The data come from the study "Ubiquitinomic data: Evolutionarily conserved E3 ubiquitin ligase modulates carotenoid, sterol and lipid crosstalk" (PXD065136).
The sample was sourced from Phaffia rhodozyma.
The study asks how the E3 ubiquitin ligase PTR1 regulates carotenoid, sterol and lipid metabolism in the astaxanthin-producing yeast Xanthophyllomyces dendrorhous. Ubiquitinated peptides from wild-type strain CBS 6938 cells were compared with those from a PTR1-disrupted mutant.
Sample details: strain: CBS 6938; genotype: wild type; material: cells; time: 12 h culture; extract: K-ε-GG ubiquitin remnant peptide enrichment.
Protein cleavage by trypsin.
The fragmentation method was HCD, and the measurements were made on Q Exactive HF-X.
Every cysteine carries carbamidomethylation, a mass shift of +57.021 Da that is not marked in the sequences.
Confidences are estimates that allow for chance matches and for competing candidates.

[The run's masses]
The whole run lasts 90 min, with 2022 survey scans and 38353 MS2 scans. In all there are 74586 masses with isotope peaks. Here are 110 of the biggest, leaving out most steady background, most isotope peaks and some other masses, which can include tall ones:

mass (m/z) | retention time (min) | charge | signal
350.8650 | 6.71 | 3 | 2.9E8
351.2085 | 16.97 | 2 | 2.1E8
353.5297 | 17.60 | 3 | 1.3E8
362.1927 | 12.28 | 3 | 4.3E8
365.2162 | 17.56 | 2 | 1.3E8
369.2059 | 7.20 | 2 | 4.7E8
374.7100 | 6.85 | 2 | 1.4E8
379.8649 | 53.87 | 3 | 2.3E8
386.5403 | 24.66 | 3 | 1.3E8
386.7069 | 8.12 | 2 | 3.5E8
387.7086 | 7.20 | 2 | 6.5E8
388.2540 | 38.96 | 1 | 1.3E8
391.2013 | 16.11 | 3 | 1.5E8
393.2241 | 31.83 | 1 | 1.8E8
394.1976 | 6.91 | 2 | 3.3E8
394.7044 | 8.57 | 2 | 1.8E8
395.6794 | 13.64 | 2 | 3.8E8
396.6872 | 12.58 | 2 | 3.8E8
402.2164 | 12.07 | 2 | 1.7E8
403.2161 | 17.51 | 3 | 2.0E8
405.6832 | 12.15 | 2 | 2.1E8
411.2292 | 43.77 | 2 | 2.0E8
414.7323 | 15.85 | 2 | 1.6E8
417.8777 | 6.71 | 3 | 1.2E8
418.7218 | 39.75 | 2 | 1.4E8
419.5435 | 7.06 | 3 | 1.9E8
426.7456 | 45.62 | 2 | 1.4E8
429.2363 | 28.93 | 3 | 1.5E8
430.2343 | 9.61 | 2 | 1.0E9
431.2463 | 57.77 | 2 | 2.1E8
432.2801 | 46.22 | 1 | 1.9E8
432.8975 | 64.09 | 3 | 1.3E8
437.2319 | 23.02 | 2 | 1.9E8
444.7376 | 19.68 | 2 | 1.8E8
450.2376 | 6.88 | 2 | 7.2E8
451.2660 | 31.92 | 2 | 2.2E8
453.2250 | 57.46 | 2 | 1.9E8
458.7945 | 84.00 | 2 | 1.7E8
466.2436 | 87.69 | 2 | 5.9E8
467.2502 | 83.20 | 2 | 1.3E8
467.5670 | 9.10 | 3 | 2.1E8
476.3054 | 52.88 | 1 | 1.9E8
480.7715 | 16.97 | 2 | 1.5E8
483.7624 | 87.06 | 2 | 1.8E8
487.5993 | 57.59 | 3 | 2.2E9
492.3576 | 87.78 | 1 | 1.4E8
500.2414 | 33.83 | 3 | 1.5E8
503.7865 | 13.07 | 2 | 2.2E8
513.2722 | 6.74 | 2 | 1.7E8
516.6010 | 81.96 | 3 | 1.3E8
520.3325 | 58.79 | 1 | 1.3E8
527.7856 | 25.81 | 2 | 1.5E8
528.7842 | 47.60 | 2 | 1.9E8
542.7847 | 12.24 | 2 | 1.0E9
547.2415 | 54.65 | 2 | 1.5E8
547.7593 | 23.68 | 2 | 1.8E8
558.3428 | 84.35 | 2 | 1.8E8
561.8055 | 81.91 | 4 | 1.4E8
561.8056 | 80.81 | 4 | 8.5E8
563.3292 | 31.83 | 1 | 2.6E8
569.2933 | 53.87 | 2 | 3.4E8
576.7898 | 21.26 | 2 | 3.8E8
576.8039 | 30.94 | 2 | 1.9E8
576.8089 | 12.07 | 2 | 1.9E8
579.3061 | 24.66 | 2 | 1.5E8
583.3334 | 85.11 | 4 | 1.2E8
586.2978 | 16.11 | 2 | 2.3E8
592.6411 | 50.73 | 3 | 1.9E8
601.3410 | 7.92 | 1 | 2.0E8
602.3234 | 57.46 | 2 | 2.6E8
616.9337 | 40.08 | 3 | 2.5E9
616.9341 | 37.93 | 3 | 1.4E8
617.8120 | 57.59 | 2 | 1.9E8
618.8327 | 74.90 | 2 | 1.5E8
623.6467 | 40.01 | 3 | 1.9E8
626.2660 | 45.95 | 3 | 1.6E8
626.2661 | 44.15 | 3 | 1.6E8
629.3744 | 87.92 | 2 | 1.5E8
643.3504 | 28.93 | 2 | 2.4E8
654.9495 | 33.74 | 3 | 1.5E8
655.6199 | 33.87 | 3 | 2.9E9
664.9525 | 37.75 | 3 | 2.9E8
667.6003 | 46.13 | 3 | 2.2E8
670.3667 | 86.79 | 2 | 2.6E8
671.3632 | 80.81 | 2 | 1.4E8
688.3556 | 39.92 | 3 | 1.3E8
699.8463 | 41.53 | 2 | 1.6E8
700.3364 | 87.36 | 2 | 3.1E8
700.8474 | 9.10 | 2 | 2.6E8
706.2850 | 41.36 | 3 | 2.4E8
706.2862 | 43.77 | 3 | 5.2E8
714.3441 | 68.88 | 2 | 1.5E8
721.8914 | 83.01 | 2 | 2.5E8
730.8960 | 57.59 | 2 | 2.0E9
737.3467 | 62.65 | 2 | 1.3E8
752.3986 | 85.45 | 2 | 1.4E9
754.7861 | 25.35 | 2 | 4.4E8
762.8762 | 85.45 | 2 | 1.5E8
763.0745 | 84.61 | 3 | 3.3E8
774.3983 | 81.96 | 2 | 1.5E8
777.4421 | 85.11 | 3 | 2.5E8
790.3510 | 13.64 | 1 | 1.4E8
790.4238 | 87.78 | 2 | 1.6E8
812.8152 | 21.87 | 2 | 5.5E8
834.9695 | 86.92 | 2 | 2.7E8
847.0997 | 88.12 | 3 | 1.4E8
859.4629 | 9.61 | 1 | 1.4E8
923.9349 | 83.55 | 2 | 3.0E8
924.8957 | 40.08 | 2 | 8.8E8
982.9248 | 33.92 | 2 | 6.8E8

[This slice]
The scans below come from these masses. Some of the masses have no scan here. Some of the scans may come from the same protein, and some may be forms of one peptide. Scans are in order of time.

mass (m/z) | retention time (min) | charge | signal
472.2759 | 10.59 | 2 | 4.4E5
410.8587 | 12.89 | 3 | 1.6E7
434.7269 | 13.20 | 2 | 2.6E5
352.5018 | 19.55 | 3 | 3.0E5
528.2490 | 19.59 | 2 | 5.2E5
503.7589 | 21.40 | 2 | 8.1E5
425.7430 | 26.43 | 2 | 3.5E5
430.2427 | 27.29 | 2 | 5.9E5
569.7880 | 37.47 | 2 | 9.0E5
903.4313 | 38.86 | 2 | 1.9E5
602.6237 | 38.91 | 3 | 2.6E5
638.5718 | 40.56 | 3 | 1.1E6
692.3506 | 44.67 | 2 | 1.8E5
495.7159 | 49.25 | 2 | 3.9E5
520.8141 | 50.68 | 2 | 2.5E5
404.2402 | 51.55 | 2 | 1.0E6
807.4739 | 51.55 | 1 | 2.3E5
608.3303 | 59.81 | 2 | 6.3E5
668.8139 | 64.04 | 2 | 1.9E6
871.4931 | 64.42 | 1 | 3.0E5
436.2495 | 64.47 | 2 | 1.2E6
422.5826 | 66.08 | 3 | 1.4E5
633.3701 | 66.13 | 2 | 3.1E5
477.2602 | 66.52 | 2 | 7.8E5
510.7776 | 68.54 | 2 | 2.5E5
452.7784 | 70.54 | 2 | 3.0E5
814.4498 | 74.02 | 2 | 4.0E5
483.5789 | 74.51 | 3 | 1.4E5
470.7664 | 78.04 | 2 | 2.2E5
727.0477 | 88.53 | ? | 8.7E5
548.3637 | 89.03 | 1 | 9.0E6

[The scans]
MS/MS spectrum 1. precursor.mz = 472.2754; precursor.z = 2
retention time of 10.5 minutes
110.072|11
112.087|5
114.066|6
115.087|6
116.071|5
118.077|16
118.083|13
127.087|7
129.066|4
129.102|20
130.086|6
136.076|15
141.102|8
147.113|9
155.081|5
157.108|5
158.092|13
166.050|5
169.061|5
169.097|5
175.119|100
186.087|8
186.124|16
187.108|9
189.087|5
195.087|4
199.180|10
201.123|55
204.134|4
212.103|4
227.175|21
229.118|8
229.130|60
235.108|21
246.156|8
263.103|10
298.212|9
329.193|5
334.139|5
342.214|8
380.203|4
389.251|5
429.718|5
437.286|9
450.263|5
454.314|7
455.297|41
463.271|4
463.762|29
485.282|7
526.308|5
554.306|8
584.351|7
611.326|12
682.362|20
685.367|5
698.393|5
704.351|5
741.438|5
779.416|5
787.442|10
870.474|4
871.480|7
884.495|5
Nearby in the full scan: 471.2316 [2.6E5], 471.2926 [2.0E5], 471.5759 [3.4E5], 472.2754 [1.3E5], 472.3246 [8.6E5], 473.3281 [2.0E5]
Fragment matches: 175.12 (y1), 246.16 (y2), 787.44 (y8), 485.28 (b5), 584.35 (b6), 698.39 (b7), 157.11 (y1-18), 158.09 (y1-17), 229.13 (y2-17), 463.27 (p-18^2), 463.76 (p-17^2), 112.09 (Imm-R-17)
Ranked matches:
#1 RGGTIVNAR (very likely)
Source protein: Elongation factor G, mitochondrial (MEF1, A0A0F7SFD6, Phaffia rhodozyma)

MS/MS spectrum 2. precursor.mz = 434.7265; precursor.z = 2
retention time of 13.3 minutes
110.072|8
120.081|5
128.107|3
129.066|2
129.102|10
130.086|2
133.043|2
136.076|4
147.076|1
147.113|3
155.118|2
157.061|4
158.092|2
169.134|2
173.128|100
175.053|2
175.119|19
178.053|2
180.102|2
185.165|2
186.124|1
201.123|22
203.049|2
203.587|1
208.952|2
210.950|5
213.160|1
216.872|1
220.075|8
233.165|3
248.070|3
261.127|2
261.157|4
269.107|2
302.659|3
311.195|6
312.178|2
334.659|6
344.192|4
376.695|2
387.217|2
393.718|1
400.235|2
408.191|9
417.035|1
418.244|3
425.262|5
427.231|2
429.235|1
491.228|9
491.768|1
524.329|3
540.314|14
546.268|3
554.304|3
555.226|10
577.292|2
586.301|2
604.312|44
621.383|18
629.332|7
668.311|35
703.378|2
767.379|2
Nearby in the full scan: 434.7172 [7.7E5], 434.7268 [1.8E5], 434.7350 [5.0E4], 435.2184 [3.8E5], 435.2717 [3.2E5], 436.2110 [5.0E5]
Fragment matches: 175.12 (y1), 312.18 (y2), 425.26 (y3), 524.33 (y4), 621.38 (y5), 311.20 (y5^2), 248.07 (b2), 158.09 (y1-17), 133.04 (a1), 220.08 (a2), 110.07 (Imm-H)
Ranked matches:
#1 CSPVLHR (near certain)
Source protein: Ribosomal protein S5 (A0A0F7SIV2, Phaffia rhodozyma)
Probably mixed in: TVLM[Oxidation]M[Oxidation]GGK [z=2] - 147.11 (y1), 201.12 (b2), 261.16 (y3), 408.19 (y4), 555.23 (y5), 668.31 (y6), 767.38 (y7)

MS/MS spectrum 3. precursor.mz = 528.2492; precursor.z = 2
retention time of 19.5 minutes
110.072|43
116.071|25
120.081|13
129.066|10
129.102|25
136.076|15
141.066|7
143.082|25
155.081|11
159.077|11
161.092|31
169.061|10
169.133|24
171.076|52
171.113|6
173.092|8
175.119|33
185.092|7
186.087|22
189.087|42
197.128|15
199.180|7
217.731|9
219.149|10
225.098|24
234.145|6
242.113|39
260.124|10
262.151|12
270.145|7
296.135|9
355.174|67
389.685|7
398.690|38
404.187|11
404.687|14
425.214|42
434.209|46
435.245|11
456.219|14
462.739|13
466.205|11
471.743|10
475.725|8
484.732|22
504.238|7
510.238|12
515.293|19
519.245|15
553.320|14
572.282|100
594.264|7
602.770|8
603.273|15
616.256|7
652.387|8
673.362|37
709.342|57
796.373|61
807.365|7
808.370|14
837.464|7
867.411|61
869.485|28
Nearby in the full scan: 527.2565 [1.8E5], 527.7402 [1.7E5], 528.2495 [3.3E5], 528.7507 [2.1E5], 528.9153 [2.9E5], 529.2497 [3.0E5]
Fragment matches: 175.12 (y1), 262.15 (y2), 425.21 (y3), 572.28 (y4), 709.34 (y5), 355.17 (y5^2), 796.37 (y6), 398.69 (y6^2), 867.41 (y7), 434.21 (y7^2), 484.73 (y8^2), 189.09 (b2), 260.12 (b3), 389.69 (y6-18^2), 475.73 (y8-18^2), 171.08 (b2-18), 242.11 (b3-18), 466.21 (b5-18), 161.09 (a2), 519.25 (p-18^2), 141.07 (internal-AS-18), 155.08 (internal-TA-18), 159.08 (internal-AS), 173.09 (internal-TA), 225.10 (internal-SH), 296.14 (internal-ASH), 110.07 (Imm-H), 120.08 (Imm-F), 136.08 (Imm-Y)
Ranked matches:
#1 STASHFYSR (near certain)
Source protein: Uncharacterized protein (A0A0F7SIQ2, Phaffia rhodozyma)

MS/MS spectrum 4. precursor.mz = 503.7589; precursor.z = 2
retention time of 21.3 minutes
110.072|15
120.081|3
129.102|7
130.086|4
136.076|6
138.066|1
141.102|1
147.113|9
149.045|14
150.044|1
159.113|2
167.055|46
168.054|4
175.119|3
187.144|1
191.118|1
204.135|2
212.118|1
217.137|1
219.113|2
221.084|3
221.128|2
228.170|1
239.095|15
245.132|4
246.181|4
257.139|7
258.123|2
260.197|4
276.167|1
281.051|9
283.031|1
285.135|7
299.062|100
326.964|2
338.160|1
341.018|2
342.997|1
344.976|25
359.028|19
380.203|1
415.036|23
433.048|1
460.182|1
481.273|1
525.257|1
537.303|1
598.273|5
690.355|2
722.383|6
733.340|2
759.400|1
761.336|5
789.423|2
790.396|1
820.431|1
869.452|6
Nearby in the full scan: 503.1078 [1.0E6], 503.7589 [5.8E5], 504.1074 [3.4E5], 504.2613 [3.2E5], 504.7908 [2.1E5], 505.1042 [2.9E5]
Fragment matches: 147.11 (y1), 246.18 (y2), 537.30 (y5), 722.38 (y7), 869.45 (y8), 285.14 (b2), 598.27 (b6), 761.34 (b7), 129.10 (y1-18), 130.09 (y1-17), 228.17 (y2-18), 338.16 (b3-18), 257.14 (a2), 733.34 (a7), 110.07 (Imm-H), 120.08 (Imm-F), 136.08 (Imm-Y)
Ranked matches:
#1 HFANAGYVK (near certain)
Source protein: Uncharacterized protein (A0A0F7SIQ2, Phaffia rhodozyma)

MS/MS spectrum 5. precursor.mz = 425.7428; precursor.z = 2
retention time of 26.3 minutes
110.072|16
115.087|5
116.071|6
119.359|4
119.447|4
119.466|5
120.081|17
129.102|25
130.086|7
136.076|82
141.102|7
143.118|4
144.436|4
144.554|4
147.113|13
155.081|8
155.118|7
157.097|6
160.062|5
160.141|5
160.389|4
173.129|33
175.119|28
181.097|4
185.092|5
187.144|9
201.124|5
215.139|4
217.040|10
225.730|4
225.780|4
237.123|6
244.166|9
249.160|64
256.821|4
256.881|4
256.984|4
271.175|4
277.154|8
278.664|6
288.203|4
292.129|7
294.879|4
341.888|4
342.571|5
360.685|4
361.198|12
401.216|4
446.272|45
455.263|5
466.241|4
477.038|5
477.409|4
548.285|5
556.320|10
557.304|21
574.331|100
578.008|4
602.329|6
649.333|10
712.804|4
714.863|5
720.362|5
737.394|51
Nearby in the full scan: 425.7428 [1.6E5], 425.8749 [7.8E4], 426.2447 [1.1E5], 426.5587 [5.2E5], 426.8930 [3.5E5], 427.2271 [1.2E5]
Fragment matches: 175.12 (y1), 288.20 (y2), 446.27 (y4), 574.33 (y5), 737.39 (y6), 277.15 (b2), 271.18 (y2-17), 556.32 (y5-18), 557.30 (y5-17), 278.66 (y5-18^2), 720.36 (y6-17), 360.69 (y6-17^2), 249.16 (a2), 187.14 (internal-TL-28), 215.14 (internal-TL), 292.13 (internal-YQ), 136.08 (Imm-Y)
Ranked matches:
#1 IYQGTLR (very likely)
Source protein: Elongation factor G, mitochondrial (MEF1, A0A0F7SFD6, Phaffia rhodozyma)

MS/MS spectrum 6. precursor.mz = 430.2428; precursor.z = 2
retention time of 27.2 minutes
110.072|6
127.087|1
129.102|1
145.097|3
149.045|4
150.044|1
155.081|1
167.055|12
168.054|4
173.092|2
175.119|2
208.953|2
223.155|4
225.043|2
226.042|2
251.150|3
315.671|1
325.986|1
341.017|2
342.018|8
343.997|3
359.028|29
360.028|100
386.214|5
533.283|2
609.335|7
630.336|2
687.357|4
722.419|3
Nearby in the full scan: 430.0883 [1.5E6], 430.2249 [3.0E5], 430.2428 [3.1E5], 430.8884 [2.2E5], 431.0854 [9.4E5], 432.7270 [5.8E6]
Fragment matches: 175.12 (y1), 609.34 (y5), 722.42 (y6), 251.15 (b2), 223.16 (a2), 110.07 (Imm-H)
Ranked matches:
#1 HLTGYLR (very likely)
Source protein: Uncharacterized protein (A0A0F7SIQ2, Phaffia rhodozyma)
Probably mixed in: TAGPFPNR [z=2] - 173.09 (b2), 386.21 (y3), 533.28 (y4), 630.34 (y5), 687.36 (y6)

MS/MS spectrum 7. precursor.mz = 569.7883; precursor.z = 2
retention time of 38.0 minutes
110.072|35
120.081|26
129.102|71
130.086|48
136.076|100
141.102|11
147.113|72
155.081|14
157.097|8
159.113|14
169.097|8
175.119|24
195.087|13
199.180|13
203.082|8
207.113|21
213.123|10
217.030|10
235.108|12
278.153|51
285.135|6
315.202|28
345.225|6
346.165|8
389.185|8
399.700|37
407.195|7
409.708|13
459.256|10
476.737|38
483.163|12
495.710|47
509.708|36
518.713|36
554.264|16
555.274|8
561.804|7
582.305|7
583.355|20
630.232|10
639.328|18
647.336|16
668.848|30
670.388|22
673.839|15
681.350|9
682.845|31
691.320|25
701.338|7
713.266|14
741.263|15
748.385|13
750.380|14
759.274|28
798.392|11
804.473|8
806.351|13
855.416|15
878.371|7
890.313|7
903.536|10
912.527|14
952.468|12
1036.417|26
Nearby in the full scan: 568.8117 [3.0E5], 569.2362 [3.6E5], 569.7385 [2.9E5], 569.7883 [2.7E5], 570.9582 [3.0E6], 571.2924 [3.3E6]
Fragment matches: -
Ranked matches: no confident match

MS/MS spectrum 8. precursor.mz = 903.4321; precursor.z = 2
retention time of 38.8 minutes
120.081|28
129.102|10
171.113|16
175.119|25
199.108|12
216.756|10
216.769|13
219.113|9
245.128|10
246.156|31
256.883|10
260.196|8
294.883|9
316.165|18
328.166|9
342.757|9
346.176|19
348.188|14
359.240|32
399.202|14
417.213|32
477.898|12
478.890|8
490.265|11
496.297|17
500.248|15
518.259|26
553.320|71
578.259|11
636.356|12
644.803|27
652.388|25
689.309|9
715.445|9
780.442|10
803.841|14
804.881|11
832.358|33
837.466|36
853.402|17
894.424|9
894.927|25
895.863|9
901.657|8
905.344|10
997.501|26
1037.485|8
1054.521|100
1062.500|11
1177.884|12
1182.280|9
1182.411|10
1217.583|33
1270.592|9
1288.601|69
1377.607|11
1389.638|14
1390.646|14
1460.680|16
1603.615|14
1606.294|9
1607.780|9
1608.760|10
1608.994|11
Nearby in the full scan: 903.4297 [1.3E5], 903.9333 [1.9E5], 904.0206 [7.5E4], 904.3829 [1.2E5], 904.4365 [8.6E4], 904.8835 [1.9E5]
Fragment matches: 260.20 (y2), 636.36 (y6), 1062.50 (y10), 1288.60 (y12), 644.80 (y12^2), 1389.64 (y13), 1460.68 (y14), 199.11 (b2), 346.18 (b3), 417.21 (b4), 518.26 (b5), 129.10 (y1-18), 1270.59 (y12-18), 328.17 (b3-18), 399.20 (b4-18), 500.25 (b5-18), 171.11 (a2), 490.27 (a5), 894.42 (p-18^2), 894.93 (p-17^2), 316.17 (internal-PFA), 120.08 (Imm-F), 1390.65 (y13 M+1)
Ranked matches:
#1 TPFATPESHSDTSSTIK (very likely)
Source protein: Uncharacterized protein (A0A0F7SIQ2, Phaffia rhodozyma)

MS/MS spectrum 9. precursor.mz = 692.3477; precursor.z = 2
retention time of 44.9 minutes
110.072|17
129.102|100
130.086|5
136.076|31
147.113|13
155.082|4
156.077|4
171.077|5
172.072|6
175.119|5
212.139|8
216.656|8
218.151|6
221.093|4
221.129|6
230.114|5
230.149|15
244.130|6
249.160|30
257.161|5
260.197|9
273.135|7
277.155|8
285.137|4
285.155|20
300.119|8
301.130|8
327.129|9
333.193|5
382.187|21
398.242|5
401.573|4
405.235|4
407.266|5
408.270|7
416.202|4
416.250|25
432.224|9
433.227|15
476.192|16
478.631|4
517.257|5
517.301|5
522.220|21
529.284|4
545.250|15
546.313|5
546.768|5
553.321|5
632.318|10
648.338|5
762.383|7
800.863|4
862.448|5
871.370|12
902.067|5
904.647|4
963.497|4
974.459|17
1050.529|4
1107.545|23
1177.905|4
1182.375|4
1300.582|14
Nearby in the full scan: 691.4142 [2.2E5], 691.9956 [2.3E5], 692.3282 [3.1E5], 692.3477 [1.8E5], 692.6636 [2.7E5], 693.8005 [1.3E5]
Fragment matches: 147.11 (y1), 260.20 (y2), 862.45 (y7), 963.50 (y8), 1050.53 (y9), 1107.55 (y10), 277.16 (b2), 129.10 (y1-18), 130.09 (y1-17), 517.26 (y9-17^2), 249.16 (a2), 136.08 (Imm-Y)
Ranked matches:
#1 LYGSTNQMQTIK (near certain)
Source protein: Ribosomal protein S5 (A0A0F7SIV2, Phaffia rhodozyma)

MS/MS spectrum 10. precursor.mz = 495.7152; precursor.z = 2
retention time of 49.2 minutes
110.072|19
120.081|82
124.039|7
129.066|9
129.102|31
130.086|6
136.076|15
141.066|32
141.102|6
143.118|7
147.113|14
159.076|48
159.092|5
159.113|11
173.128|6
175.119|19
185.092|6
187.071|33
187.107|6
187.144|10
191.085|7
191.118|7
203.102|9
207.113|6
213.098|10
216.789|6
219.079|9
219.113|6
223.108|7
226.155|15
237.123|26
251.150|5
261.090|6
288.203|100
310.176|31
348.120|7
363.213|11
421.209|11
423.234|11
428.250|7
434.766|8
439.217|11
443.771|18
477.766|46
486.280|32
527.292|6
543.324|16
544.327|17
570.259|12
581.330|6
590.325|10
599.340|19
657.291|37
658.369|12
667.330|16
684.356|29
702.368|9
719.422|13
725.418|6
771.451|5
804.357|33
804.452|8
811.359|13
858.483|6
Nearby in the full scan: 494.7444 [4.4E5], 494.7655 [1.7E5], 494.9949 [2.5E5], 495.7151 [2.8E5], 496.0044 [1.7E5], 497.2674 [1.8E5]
Fragment matches: 147.11 (y1), 310.18 (y2), 439.22 (y3), 570.26 (y4), 657.29 (y5), 804.36 (y6), 187.07 (b2), 129.10 (y1-18), 130.09 (y1-17), 421.21 (y3-18), 159.08 (a2), 348.12 (internal-SME), 120.08 (Imm-F), 136.08 (Imm-Y)
Ranked matches:
#1 GEFSMEYK (near certain)
Source protein: Elongation factor G, mitochondrial (MEF1, A0A0F7SFD6, Phaffia rhodozyma)

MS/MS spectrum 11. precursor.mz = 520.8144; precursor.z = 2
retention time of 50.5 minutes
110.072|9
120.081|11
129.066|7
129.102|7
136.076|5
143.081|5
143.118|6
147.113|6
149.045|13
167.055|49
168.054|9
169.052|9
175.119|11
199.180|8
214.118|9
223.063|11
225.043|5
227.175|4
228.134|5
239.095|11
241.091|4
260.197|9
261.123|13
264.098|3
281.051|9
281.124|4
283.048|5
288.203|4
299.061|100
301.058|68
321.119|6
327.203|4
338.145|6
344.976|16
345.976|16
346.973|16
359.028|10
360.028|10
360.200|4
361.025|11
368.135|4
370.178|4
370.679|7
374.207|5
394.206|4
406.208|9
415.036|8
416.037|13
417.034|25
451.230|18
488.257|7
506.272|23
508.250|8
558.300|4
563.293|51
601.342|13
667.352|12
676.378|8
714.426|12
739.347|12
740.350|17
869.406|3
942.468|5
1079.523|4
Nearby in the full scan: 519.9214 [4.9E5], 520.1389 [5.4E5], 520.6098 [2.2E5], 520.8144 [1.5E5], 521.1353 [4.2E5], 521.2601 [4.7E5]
Fragment matches: 175.12 (y1), 360.20 (y4), 488.26 (y5), 601.34 (y6), 714.43 (y7), 143.08 (b2), 214.12 (b3), 327.20 (b4)
Ranked matches:
#1 AAALLLQGGAR (very likely)
Source protein: Ribosomal protein S5 (A0A0F7SIV2, Phaffia rhodozyma)

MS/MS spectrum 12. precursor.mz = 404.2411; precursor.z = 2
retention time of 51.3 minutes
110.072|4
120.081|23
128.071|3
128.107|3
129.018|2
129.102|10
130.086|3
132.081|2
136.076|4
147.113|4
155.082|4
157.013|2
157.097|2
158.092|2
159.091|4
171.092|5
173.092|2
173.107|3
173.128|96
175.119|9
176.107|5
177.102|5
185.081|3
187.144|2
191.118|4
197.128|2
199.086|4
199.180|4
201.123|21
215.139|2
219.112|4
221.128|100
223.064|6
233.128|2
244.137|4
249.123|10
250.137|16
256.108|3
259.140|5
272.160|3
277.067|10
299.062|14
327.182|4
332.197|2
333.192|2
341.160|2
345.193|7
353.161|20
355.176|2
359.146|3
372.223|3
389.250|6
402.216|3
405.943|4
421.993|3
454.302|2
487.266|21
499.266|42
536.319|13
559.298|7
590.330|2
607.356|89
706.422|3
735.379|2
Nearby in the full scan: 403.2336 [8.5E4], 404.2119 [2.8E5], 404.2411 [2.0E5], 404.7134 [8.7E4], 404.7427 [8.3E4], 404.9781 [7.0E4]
Fragment matches: 175.12 (y1), 389.25 (y3), 536.32 (y4), 607.36 (y5), 706.42 (y6), 201.12 (b2), 272.16 (b3), 158.09 (y1-17), 259.14 (y2-17), 372.22 (y3-17), 590.33 (y5-17), 173.13 (a2), 187.14 (internal-LT-28), 191.12 (internal-AF-28), 197.13 (internal-LT-18), 215.14 (internal-LT), 219.11 (internal-AF), 332.20 (internal-AFL), 120.08 (Imm-F)
Ranked matches:
#1 TVAFLTR (near certain)
Source protein: Pattern-formation protein/guanine nucleotide exchange factor (A0A0F7SK31, Phaffia rhodozyma)

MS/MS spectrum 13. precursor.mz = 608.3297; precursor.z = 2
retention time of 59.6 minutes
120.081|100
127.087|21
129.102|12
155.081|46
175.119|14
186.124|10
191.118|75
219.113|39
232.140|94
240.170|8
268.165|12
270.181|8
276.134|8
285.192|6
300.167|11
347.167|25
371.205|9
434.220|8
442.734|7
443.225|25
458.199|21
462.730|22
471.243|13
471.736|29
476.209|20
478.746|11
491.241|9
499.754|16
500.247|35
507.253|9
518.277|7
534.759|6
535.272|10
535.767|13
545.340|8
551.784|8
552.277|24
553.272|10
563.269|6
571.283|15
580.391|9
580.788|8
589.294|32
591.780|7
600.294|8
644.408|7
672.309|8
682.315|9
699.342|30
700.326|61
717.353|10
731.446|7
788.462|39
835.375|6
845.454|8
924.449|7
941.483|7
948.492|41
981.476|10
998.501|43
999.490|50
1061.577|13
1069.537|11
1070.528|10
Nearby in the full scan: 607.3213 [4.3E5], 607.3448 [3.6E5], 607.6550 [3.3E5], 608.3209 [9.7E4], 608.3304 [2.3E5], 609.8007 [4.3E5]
Fragment matches: 175.12 (y1), 545.34 (y5), 644.41 (y6), 731.45 (y7), 788.46 (y8), 948.49 (y9), 1061.58 (y10), 155.08 (b2), 268.17 (b3), 127.09 (a2), 240.17 (a3)
Ranked matches:
#1 GPLCGSVITGVR (near certain)
Source protein: Elongation factor G, mitochondrial (MEF1, A0A0F7SFD6, Phaffia rhodozyma)

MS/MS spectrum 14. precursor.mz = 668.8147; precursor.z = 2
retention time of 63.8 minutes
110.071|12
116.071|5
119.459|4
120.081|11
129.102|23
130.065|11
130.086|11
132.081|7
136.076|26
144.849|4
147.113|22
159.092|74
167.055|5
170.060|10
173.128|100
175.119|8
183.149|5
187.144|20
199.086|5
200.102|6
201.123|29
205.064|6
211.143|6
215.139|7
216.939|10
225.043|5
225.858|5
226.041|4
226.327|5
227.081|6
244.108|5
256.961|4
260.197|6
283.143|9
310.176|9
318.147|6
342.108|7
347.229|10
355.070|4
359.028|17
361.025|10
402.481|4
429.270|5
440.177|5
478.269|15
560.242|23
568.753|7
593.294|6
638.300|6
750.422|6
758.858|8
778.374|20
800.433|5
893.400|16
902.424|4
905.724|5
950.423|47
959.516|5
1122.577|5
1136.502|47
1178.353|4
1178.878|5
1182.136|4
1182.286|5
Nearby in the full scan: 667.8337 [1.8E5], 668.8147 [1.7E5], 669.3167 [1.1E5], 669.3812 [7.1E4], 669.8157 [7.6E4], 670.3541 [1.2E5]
Fragment matches: 147.11 (y1), 260.20 (y2), 347.23 (y3), 478.27 (y4), 593.29 (y5), 778.37 (y7), 893.40 (y8), 950.42 (y9), 1136.50 (y10), 568.75 (y10^2), 201.12 (b2), 129.10 (y1-18), 130.09 (y1-17), 560.24 (y10-17^2), 173.13 (a2), 244.11 (internal-WG), 159.09 (Imm-W)
Ranked matches:
#1 TVWGDGQDMSIK (near certain)
Source protein: Ribosomal protein S5 (A0A0F7SIV2, Phaffia rhodozyma)

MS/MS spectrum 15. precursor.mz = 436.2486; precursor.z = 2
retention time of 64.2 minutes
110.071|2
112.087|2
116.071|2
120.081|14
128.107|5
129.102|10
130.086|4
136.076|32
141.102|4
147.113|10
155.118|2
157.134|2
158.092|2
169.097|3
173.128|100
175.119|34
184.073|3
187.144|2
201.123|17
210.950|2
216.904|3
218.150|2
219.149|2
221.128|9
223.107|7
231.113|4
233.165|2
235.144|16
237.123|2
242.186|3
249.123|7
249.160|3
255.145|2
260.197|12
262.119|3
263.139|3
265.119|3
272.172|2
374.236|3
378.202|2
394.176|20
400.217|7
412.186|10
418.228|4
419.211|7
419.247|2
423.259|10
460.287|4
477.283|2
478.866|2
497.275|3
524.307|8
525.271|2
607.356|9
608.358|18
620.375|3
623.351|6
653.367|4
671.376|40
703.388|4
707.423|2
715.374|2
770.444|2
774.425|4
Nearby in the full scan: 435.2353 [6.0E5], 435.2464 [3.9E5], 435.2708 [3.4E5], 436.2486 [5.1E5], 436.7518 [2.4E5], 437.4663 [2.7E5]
Fragment matches: 147.11 (y1), 260.20 (y2), 423.26 (y3), 524.31 (y4), 671.38 (y5), 770.44 (y6), 201.12 (b2), 129.10 (y1-18), 130.09 (y1-17), 242.19 (y2-18), 653.37 (y5-18), 173.13 (a2), 221.13 (internal-FT-28), 231.11 (internal-FT-18), 237.12 (internal-TY-28), 249.12 (internal-FT), 265.12 (internal-TY), 378.20 (internal-TYL), 394.18 (internal-FTY-18), 412.19 (internal-FTY), 525.27 (internal-FTYL), 120.08 (Imm-F), 136.08 (Imm-Y)
Ranked matches:
#1 TVFTYLK (near certain)
Source protein: Pattern-formation protein/guanine nucleotide exchange factor (A0A0F7SK31, Phaffia rhodozyma)

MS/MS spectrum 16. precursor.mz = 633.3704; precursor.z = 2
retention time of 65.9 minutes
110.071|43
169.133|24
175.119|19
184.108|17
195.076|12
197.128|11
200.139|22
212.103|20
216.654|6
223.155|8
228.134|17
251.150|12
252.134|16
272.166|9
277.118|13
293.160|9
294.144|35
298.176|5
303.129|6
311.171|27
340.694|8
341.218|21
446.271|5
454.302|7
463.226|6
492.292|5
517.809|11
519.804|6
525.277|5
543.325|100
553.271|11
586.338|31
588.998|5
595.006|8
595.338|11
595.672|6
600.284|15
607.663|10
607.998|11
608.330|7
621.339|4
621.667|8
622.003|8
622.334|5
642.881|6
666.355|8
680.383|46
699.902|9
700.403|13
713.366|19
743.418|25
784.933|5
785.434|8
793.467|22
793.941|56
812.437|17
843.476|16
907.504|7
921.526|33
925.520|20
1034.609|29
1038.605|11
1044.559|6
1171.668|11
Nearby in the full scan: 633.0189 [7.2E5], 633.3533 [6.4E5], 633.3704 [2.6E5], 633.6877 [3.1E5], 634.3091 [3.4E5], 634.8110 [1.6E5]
Fragment matches: 175.12 (y1), 463.23 (y4), 600.28 (y5), 713.37 (y6), 812.44 (y7), 925.52 (y8), 1038.61 (y9), 519.80 (y9^2), 228.13 (b2), 341.22 (b3), 454.30 (b4), 907.50 (y8-18), 200.14 (a2), 110.07 (Imm-H)
Ranked matches:
#1 NLLLVLHSSNR (near certain)
Source protein: Pattern-formation protein/guanine nucleotide exchange factor (A0A0F7SK31, Phaffia rhodozyma)
Probably mixed in: NPVTSNLHLQIHPSAIR [z=3] - 212.10 (b2), 311.17 (b3), 446.27 (y4), 543.33 (y5), 680.38 (y6), 793.47 (y7), 921.53 (y8), 1034.61 (y9), 1171.67 (y10)

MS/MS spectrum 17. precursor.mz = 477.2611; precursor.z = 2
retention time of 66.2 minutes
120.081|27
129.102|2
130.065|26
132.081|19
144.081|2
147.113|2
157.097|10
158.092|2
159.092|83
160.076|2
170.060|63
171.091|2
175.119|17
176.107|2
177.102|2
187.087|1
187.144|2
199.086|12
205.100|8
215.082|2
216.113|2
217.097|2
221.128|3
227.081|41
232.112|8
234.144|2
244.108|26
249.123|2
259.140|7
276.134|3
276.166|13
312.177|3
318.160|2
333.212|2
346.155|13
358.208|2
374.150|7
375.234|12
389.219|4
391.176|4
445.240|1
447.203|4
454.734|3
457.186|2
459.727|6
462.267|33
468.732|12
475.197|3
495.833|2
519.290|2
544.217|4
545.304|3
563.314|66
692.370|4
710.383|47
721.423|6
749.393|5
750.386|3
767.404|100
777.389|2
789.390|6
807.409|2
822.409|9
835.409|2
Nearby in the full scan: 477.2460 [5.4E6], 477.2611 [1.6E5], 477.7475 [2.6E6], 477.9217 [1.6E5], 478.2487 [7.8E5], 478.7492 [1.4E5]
Fragment matches: 147.11 (y1), 234.14 (y2), 333.21 (y3), 721.42 (y6), 807.41 (b7), 129.10 (y1-18), 215.08 (b2-18), 789.39 (b7-18), 205.10 (a2), 120.08 (Imm-F)
Ranked matches:
#1 TMFQLVSK (very likely)
Source protein: Pattern-formation protein/guanine nucleotide exchange factor (A0A0F7SK31, Phaffia rhodozyma)
Probably mixed in: WGFTSVTR [z=2] - 175.12 (y1), 244.11 (b2), 276.17 (y2), 375.23 (y3), 391.18 (b3), 462.27 (y4), 563.31 (y5), 710.38 (y6), 767.40 (y7)

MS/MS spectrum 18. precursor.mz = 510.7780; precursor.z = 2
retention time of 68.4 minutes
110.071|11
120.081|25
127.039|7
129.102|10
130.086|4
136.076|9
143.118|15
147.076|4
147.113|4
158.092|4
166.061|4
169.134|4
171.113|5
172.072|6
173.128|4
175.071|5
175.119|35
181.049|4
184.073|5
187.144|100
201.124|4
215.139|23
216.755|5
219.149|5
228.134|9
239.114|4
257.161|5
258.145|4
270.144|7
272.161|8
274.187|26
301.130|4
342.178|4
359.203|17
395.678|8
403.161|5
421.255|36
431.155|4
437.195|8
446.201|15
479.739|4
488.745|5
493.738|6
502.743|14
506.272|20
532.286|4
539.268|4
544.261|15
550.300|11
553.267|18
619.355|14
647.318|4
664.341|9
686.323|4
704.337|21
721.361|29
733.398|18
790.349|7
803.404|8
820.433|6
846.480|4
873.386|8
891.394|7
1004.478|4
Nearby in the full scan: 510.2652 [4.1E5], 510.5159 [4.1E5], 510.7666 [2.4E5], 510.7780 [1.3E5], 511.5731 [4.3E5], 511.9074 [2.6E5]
Fragment matches: 175.12 (y1), 359.20 (y3), 506.27 (y4), 619.36 (y5), 733.40 (y6), 846.48 (y7), 175.07 (b2), 158.09 (y1-17), 342.18 (y3-17), 270.14 (b3-18), 147.08 (a2), 120.08 (Imm-F)
Ranked matches:
#1 SSLNLFPSR (near certain)
Source protein: Uncharacterized protein (A0A0F7SIQ2, Phaffia rhodozyma)

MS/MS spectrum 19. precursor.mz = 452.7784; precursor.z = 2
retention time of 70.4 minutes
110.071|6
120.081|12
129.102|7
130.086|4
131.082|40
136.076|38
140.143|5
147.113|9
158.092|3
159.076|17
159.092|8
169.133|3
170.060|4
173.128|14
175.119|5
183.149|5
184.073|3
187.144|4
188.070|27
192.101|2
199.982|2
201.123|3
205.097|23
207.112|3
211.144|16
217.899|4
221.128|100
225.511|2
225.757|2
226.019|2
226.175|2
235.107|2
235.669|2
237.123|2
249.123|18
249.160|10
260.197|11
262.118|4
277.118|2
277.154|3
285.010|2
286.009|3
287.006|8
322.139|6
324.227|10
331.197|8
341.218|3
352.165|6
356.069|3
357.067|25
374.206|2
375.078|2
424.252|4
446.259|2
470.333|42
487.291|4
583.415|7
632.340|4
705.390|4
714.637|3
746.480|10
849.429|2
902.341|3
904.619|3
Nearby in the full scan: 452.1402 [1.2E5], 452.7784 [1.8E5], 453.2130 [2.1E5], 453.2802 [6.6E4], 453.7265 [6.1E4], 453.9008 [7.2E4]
Fragment matches: 147.11 (y1), 260.20 (y2), 470.33 (y4), 235.67 (y4^2), 583.42 (y5), 746.48 (y6), 159.08 (b2), 322.14 (b3), 129.10 (y1-18), 130.09 (y1-17), 131.08 (a2), 324.23 (internal-IPL), 374.21 (internal-YIP), 487.29 (internal-YIPL), 136.08 (Imm-Y)
Ranked matches:
#1 SAYIPLIK (near certain)
Source protein: Uncharacterized protein (A0A0F7SIQ2, Phaffia rhodozyma)

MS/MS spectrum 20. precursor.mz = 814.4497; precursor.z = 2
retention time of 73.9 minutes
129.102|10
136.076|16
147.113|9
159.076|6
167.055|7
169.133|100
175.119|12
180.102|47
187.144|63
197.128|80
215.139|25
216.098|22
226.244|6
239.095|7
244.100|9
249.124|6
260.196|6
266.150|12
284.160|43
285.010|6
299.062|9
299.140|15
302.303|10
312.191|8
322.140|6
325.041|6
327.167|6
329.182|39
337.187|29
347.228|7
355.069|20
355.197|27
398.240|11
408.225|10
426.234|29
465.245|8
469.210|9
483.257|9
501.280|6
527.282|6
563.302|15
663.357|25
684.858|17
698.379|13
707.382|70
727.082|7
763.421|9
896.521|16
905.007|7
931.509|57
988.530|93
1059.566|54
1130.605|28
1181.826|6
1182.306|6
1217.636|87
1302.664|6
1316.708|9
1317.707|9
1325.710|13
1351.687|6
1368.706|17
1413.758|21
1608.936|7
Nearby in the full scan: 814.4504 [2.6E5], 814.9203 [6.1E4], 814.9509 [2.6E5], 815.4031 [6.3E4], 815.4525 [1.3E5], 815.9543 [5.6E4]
Fragment matches: 147.11 (y1), 260.20 (y2), 347.23 (y3), 563.30 (y5), 763.42 (y7), 931.51 (y9), 988.53 (y10), 1059.57 (y11), 1130.61 (y12), 1217.64 (y13), 1316.71 (y14), 1413.76 (y15), 707.38 (y15^2), 215.14 (b2), 312.19 (b3), 1368.71 (b15), 129.10 (y1-18), 698.38 (y15-18^2), 197.13 (b2-18), 187.14 (a2), 159.08 (internal-SA), 266.15 (internal-PVS-18), 284.16 (internal-PVS), 329.18 (internal-VSAA), 355.20 (internal-PVSA), 426.23 (internal-PVSAA), 483.26 (internal-PVSAAG), 1317.71 (y14 M+1)
Ranked matches:
#1 TIPVSAAGPASLSESIK (near certain)
Source protein: Pattern-formation protein/guanine nucleotide exchange factor (A0A0F7SK31, Phaffia rhodozyma)

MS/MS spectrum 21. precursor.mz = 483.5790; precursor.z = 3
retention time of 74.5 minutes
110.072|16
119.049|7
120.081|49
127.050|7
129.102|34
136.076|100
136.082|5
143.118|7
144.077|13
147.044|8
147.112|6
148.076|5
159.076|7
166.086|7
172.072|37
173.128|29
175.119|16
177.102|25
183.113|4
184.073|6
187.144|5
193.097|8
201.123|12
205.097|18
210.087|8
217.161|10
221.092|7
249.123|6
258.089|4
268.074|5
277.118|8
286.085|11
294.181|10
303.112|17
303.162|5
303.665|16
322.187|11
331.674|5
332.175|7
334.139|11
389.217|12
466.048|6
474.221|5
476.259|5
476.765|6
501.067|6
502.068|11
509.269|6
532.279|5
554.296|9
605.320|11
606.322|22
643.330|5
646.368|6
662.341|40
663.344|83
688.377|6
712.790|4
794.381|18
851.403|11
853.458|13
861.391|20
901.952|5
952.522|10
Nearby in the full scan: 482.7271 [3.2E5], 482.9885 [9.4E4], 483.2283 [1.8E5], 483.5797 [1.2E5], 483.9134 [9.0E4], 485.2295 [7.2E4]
Fragment matches: 166.09 (y1), 294.18 (y2), 554.30 (y4), 853.46 (y7), 952.52 (y8), 476.77 (y8^2), 643.33 (y11^2), 221.09 (b2), 148.08 (y1-18), 532.28 (y9-18^2), 193.10 (a2), 334.14 (internal-GFE), 389.22 (internal-KPY), 120.08 (Imm-F), 136.08 (Imm-Y)
Ranked matches:
#1 YGFEVGNKPYKF (very likely)
Source protein: Ribosomal protein S5 (A0A0F7SIV2, Phaffia rhodozyma)

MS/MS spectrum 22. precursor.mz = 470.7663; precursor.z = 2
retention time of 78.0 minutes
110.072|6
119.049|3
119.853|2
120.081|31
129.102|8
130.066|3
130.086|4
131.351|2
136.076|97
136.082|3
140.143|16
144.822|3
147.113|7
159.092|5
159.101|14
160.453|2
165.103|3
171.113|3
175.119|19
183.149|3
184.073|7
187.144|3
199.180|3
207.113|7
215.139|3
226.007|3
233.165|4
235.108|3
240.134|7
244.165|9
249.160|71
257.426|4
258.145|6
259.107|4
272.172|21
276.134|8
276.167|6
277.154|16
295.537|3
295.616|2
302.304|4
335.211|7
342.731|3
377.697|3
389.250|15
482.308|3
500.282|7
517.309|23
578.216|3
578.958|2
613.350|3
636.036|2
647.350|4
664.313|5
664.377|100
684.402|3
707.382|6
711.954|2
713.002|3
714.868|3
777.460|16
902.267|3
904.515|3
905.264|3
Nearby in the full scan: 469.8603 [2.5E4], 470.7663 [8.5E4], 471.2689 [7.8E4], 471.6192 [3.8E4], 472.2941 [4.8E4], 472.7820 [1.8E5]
Fragment matches: 175.12 (y1), 276.17 (y2), 389.25 (y3), 517.31 (y4), 664.38 (y5), 777.46 (y6), 277.15 (b2), 500.28 (y4-17), 647.35 (b5-18), 249.16 (a2), 187.14 (internal-LT-28), 215.14 (internal-LT), 276.13 (internal-FQ), 120.08 (Imm-F), 136.08 (Imm-Y)
Ranked matches:
#1 YLFQLTR (near certain)
Source protein: Pattern-formation protein/guanine nucleotide exchange factor (A0A0F7SK31, Phaffia rhodozyma)

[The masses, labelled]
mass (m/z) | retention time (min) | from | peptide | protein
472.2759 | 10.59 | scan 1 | RGGTIVNAR | MEF1
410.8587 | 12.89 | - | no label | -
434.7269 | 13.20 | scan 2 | CSPVLHR | Ribosomal protein S5 (A0A0F7SIV2)
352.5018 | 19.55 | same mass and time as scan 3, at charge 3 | STASHFYSR | Uncharacterized protein (A0A0F7SIQ2)
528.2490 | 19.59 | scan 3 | STASHFYSR | Uncharacterized protein (A0A0F7SIQ2)
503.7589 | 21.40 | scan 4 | HFANAGYVK | Uncharacterized protein (A0A0F7SIQ2)
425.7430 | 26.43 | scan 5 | IYQGTLR | MEF1
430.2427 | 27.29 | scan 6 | HLTGYLR | Uncharacterized protein (A0A0F7SIQ2)
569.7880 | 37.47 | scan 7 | no label | -
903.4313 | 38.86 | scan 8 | TPFATPESHSDTSSTIK | Uncharacterized protein (A0A0F7SIQ2)
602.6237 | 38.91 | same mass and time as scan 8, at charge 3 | TPFATPESHSDTSSTIK | Uncharacterized protein (A0A0F7SIQ2)
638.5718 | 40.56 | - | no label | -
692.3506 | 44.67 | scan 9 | LYGSTNQMQTIK | Ribosomal protein S5 (A0A0F7SIV2)
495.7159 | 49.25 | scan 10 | GEFSMEYK | MEF1
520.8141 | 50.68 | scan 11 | AAALLLQGGAR | Ribosomal protein S5 (A0A0F7SIV2)
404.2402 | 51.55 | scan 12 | TVAFLTR | Pattern-formation protein/guanine nucleotide exchange factor (A0A0F7SK31)
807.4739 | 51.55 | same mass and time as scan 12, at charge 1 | TVAFLTR | Pattern-formation protein/guanine nucleotide exchange factor (A0A0F7SK31)
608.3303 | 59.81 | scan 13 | GPLCGSVITGVR | MEF1
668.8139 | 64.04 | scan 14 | TVWGDGQDMSIK | Ribosomal protein S5 (A0A0F7SIV2)
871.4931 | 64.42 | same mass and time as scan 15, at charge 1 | TVFTYLK | Pattern-formation protein/guanine nucleotide exchange factor (A0A0F7SK31)
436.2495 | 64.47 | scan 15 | TVFTYLK | Pattern-formation protein/guanine nucleotide exchange factor (A0A0F7SK31)
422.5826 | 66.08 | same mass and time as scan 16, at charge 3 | NLLLVLHSSNR | Pattern-formation protein/guanine nucleotide exchange factor (A0A0F7SK31)
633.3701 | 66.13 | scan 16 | NLLLVLHSSNR | Pattern-formation protein/guanine nucleotide exchange factor (A0A0F7SK31)
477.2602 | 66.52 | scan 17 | TMFQLVSK | Pattern-formation protein/guanine nucleotide exchange factor (A0A0F7SK31)
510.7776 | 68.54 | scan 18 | SSLNLFPSR | Uncharacterized protein (A0A0F7SIQ2)
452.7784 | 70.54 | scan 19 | SAYIPLIK | Uncharacterized protein (A0A0F7SIQ2)
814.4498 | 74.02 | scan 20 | TIPVSAAGPASLSESIK | Pattern-formation protein/guanine nucleotide exchange factor (A0A0F7SK31)
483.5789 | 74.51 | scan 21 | YGFEVGNKPYKF | Ribosomal protein S5 (A0A0F7SIV2)
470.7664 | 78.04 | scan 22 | YLFQLTR | Pattern-formation protein/guanine nucleotide exchange factor (A0A0F7SK31)
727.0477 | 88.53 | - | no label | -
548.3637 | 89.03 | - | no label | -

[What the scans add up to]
- Scans 1, 5, 10 and 13: 4 peptides of Elongation factor G, mitochondrial (MEF1, A0A0F7SFD6, Phaffia rhodozyma). These scans cover residues 436-451, 660-671 and 774-781 of its 810 residues.
- Scans 2, 9, 11, 14 and 21: 5 peptides of Ribosomal protein S5 (A0A0F7SIV2, Phaffia rhodozyma). These scans cover residues 199-210, 229-235, 249-271 and 305-316 of its 316 residues.
- Scans 3, 4, 6, 8, 18 and 19: 6 peptides of Uncharacterized protein (A0A0F7SIQ2, Phaffia rhodozyma). These scans cover residues 103-119, 184-192, 197-203, 235-243, 501-508 and 766-774 of its 807 residues.
- Scans 12, 15, 16, 17, 20 and 22: 6 peptides of Pattern-formation protein/guanine nucleotide exchange factor (A0A0F7SK31, Phaffia rhodozyma). These scans cover residues 223-246, 367-373, 505-511, 795-802 and 1457-1467 of its 1543 residues.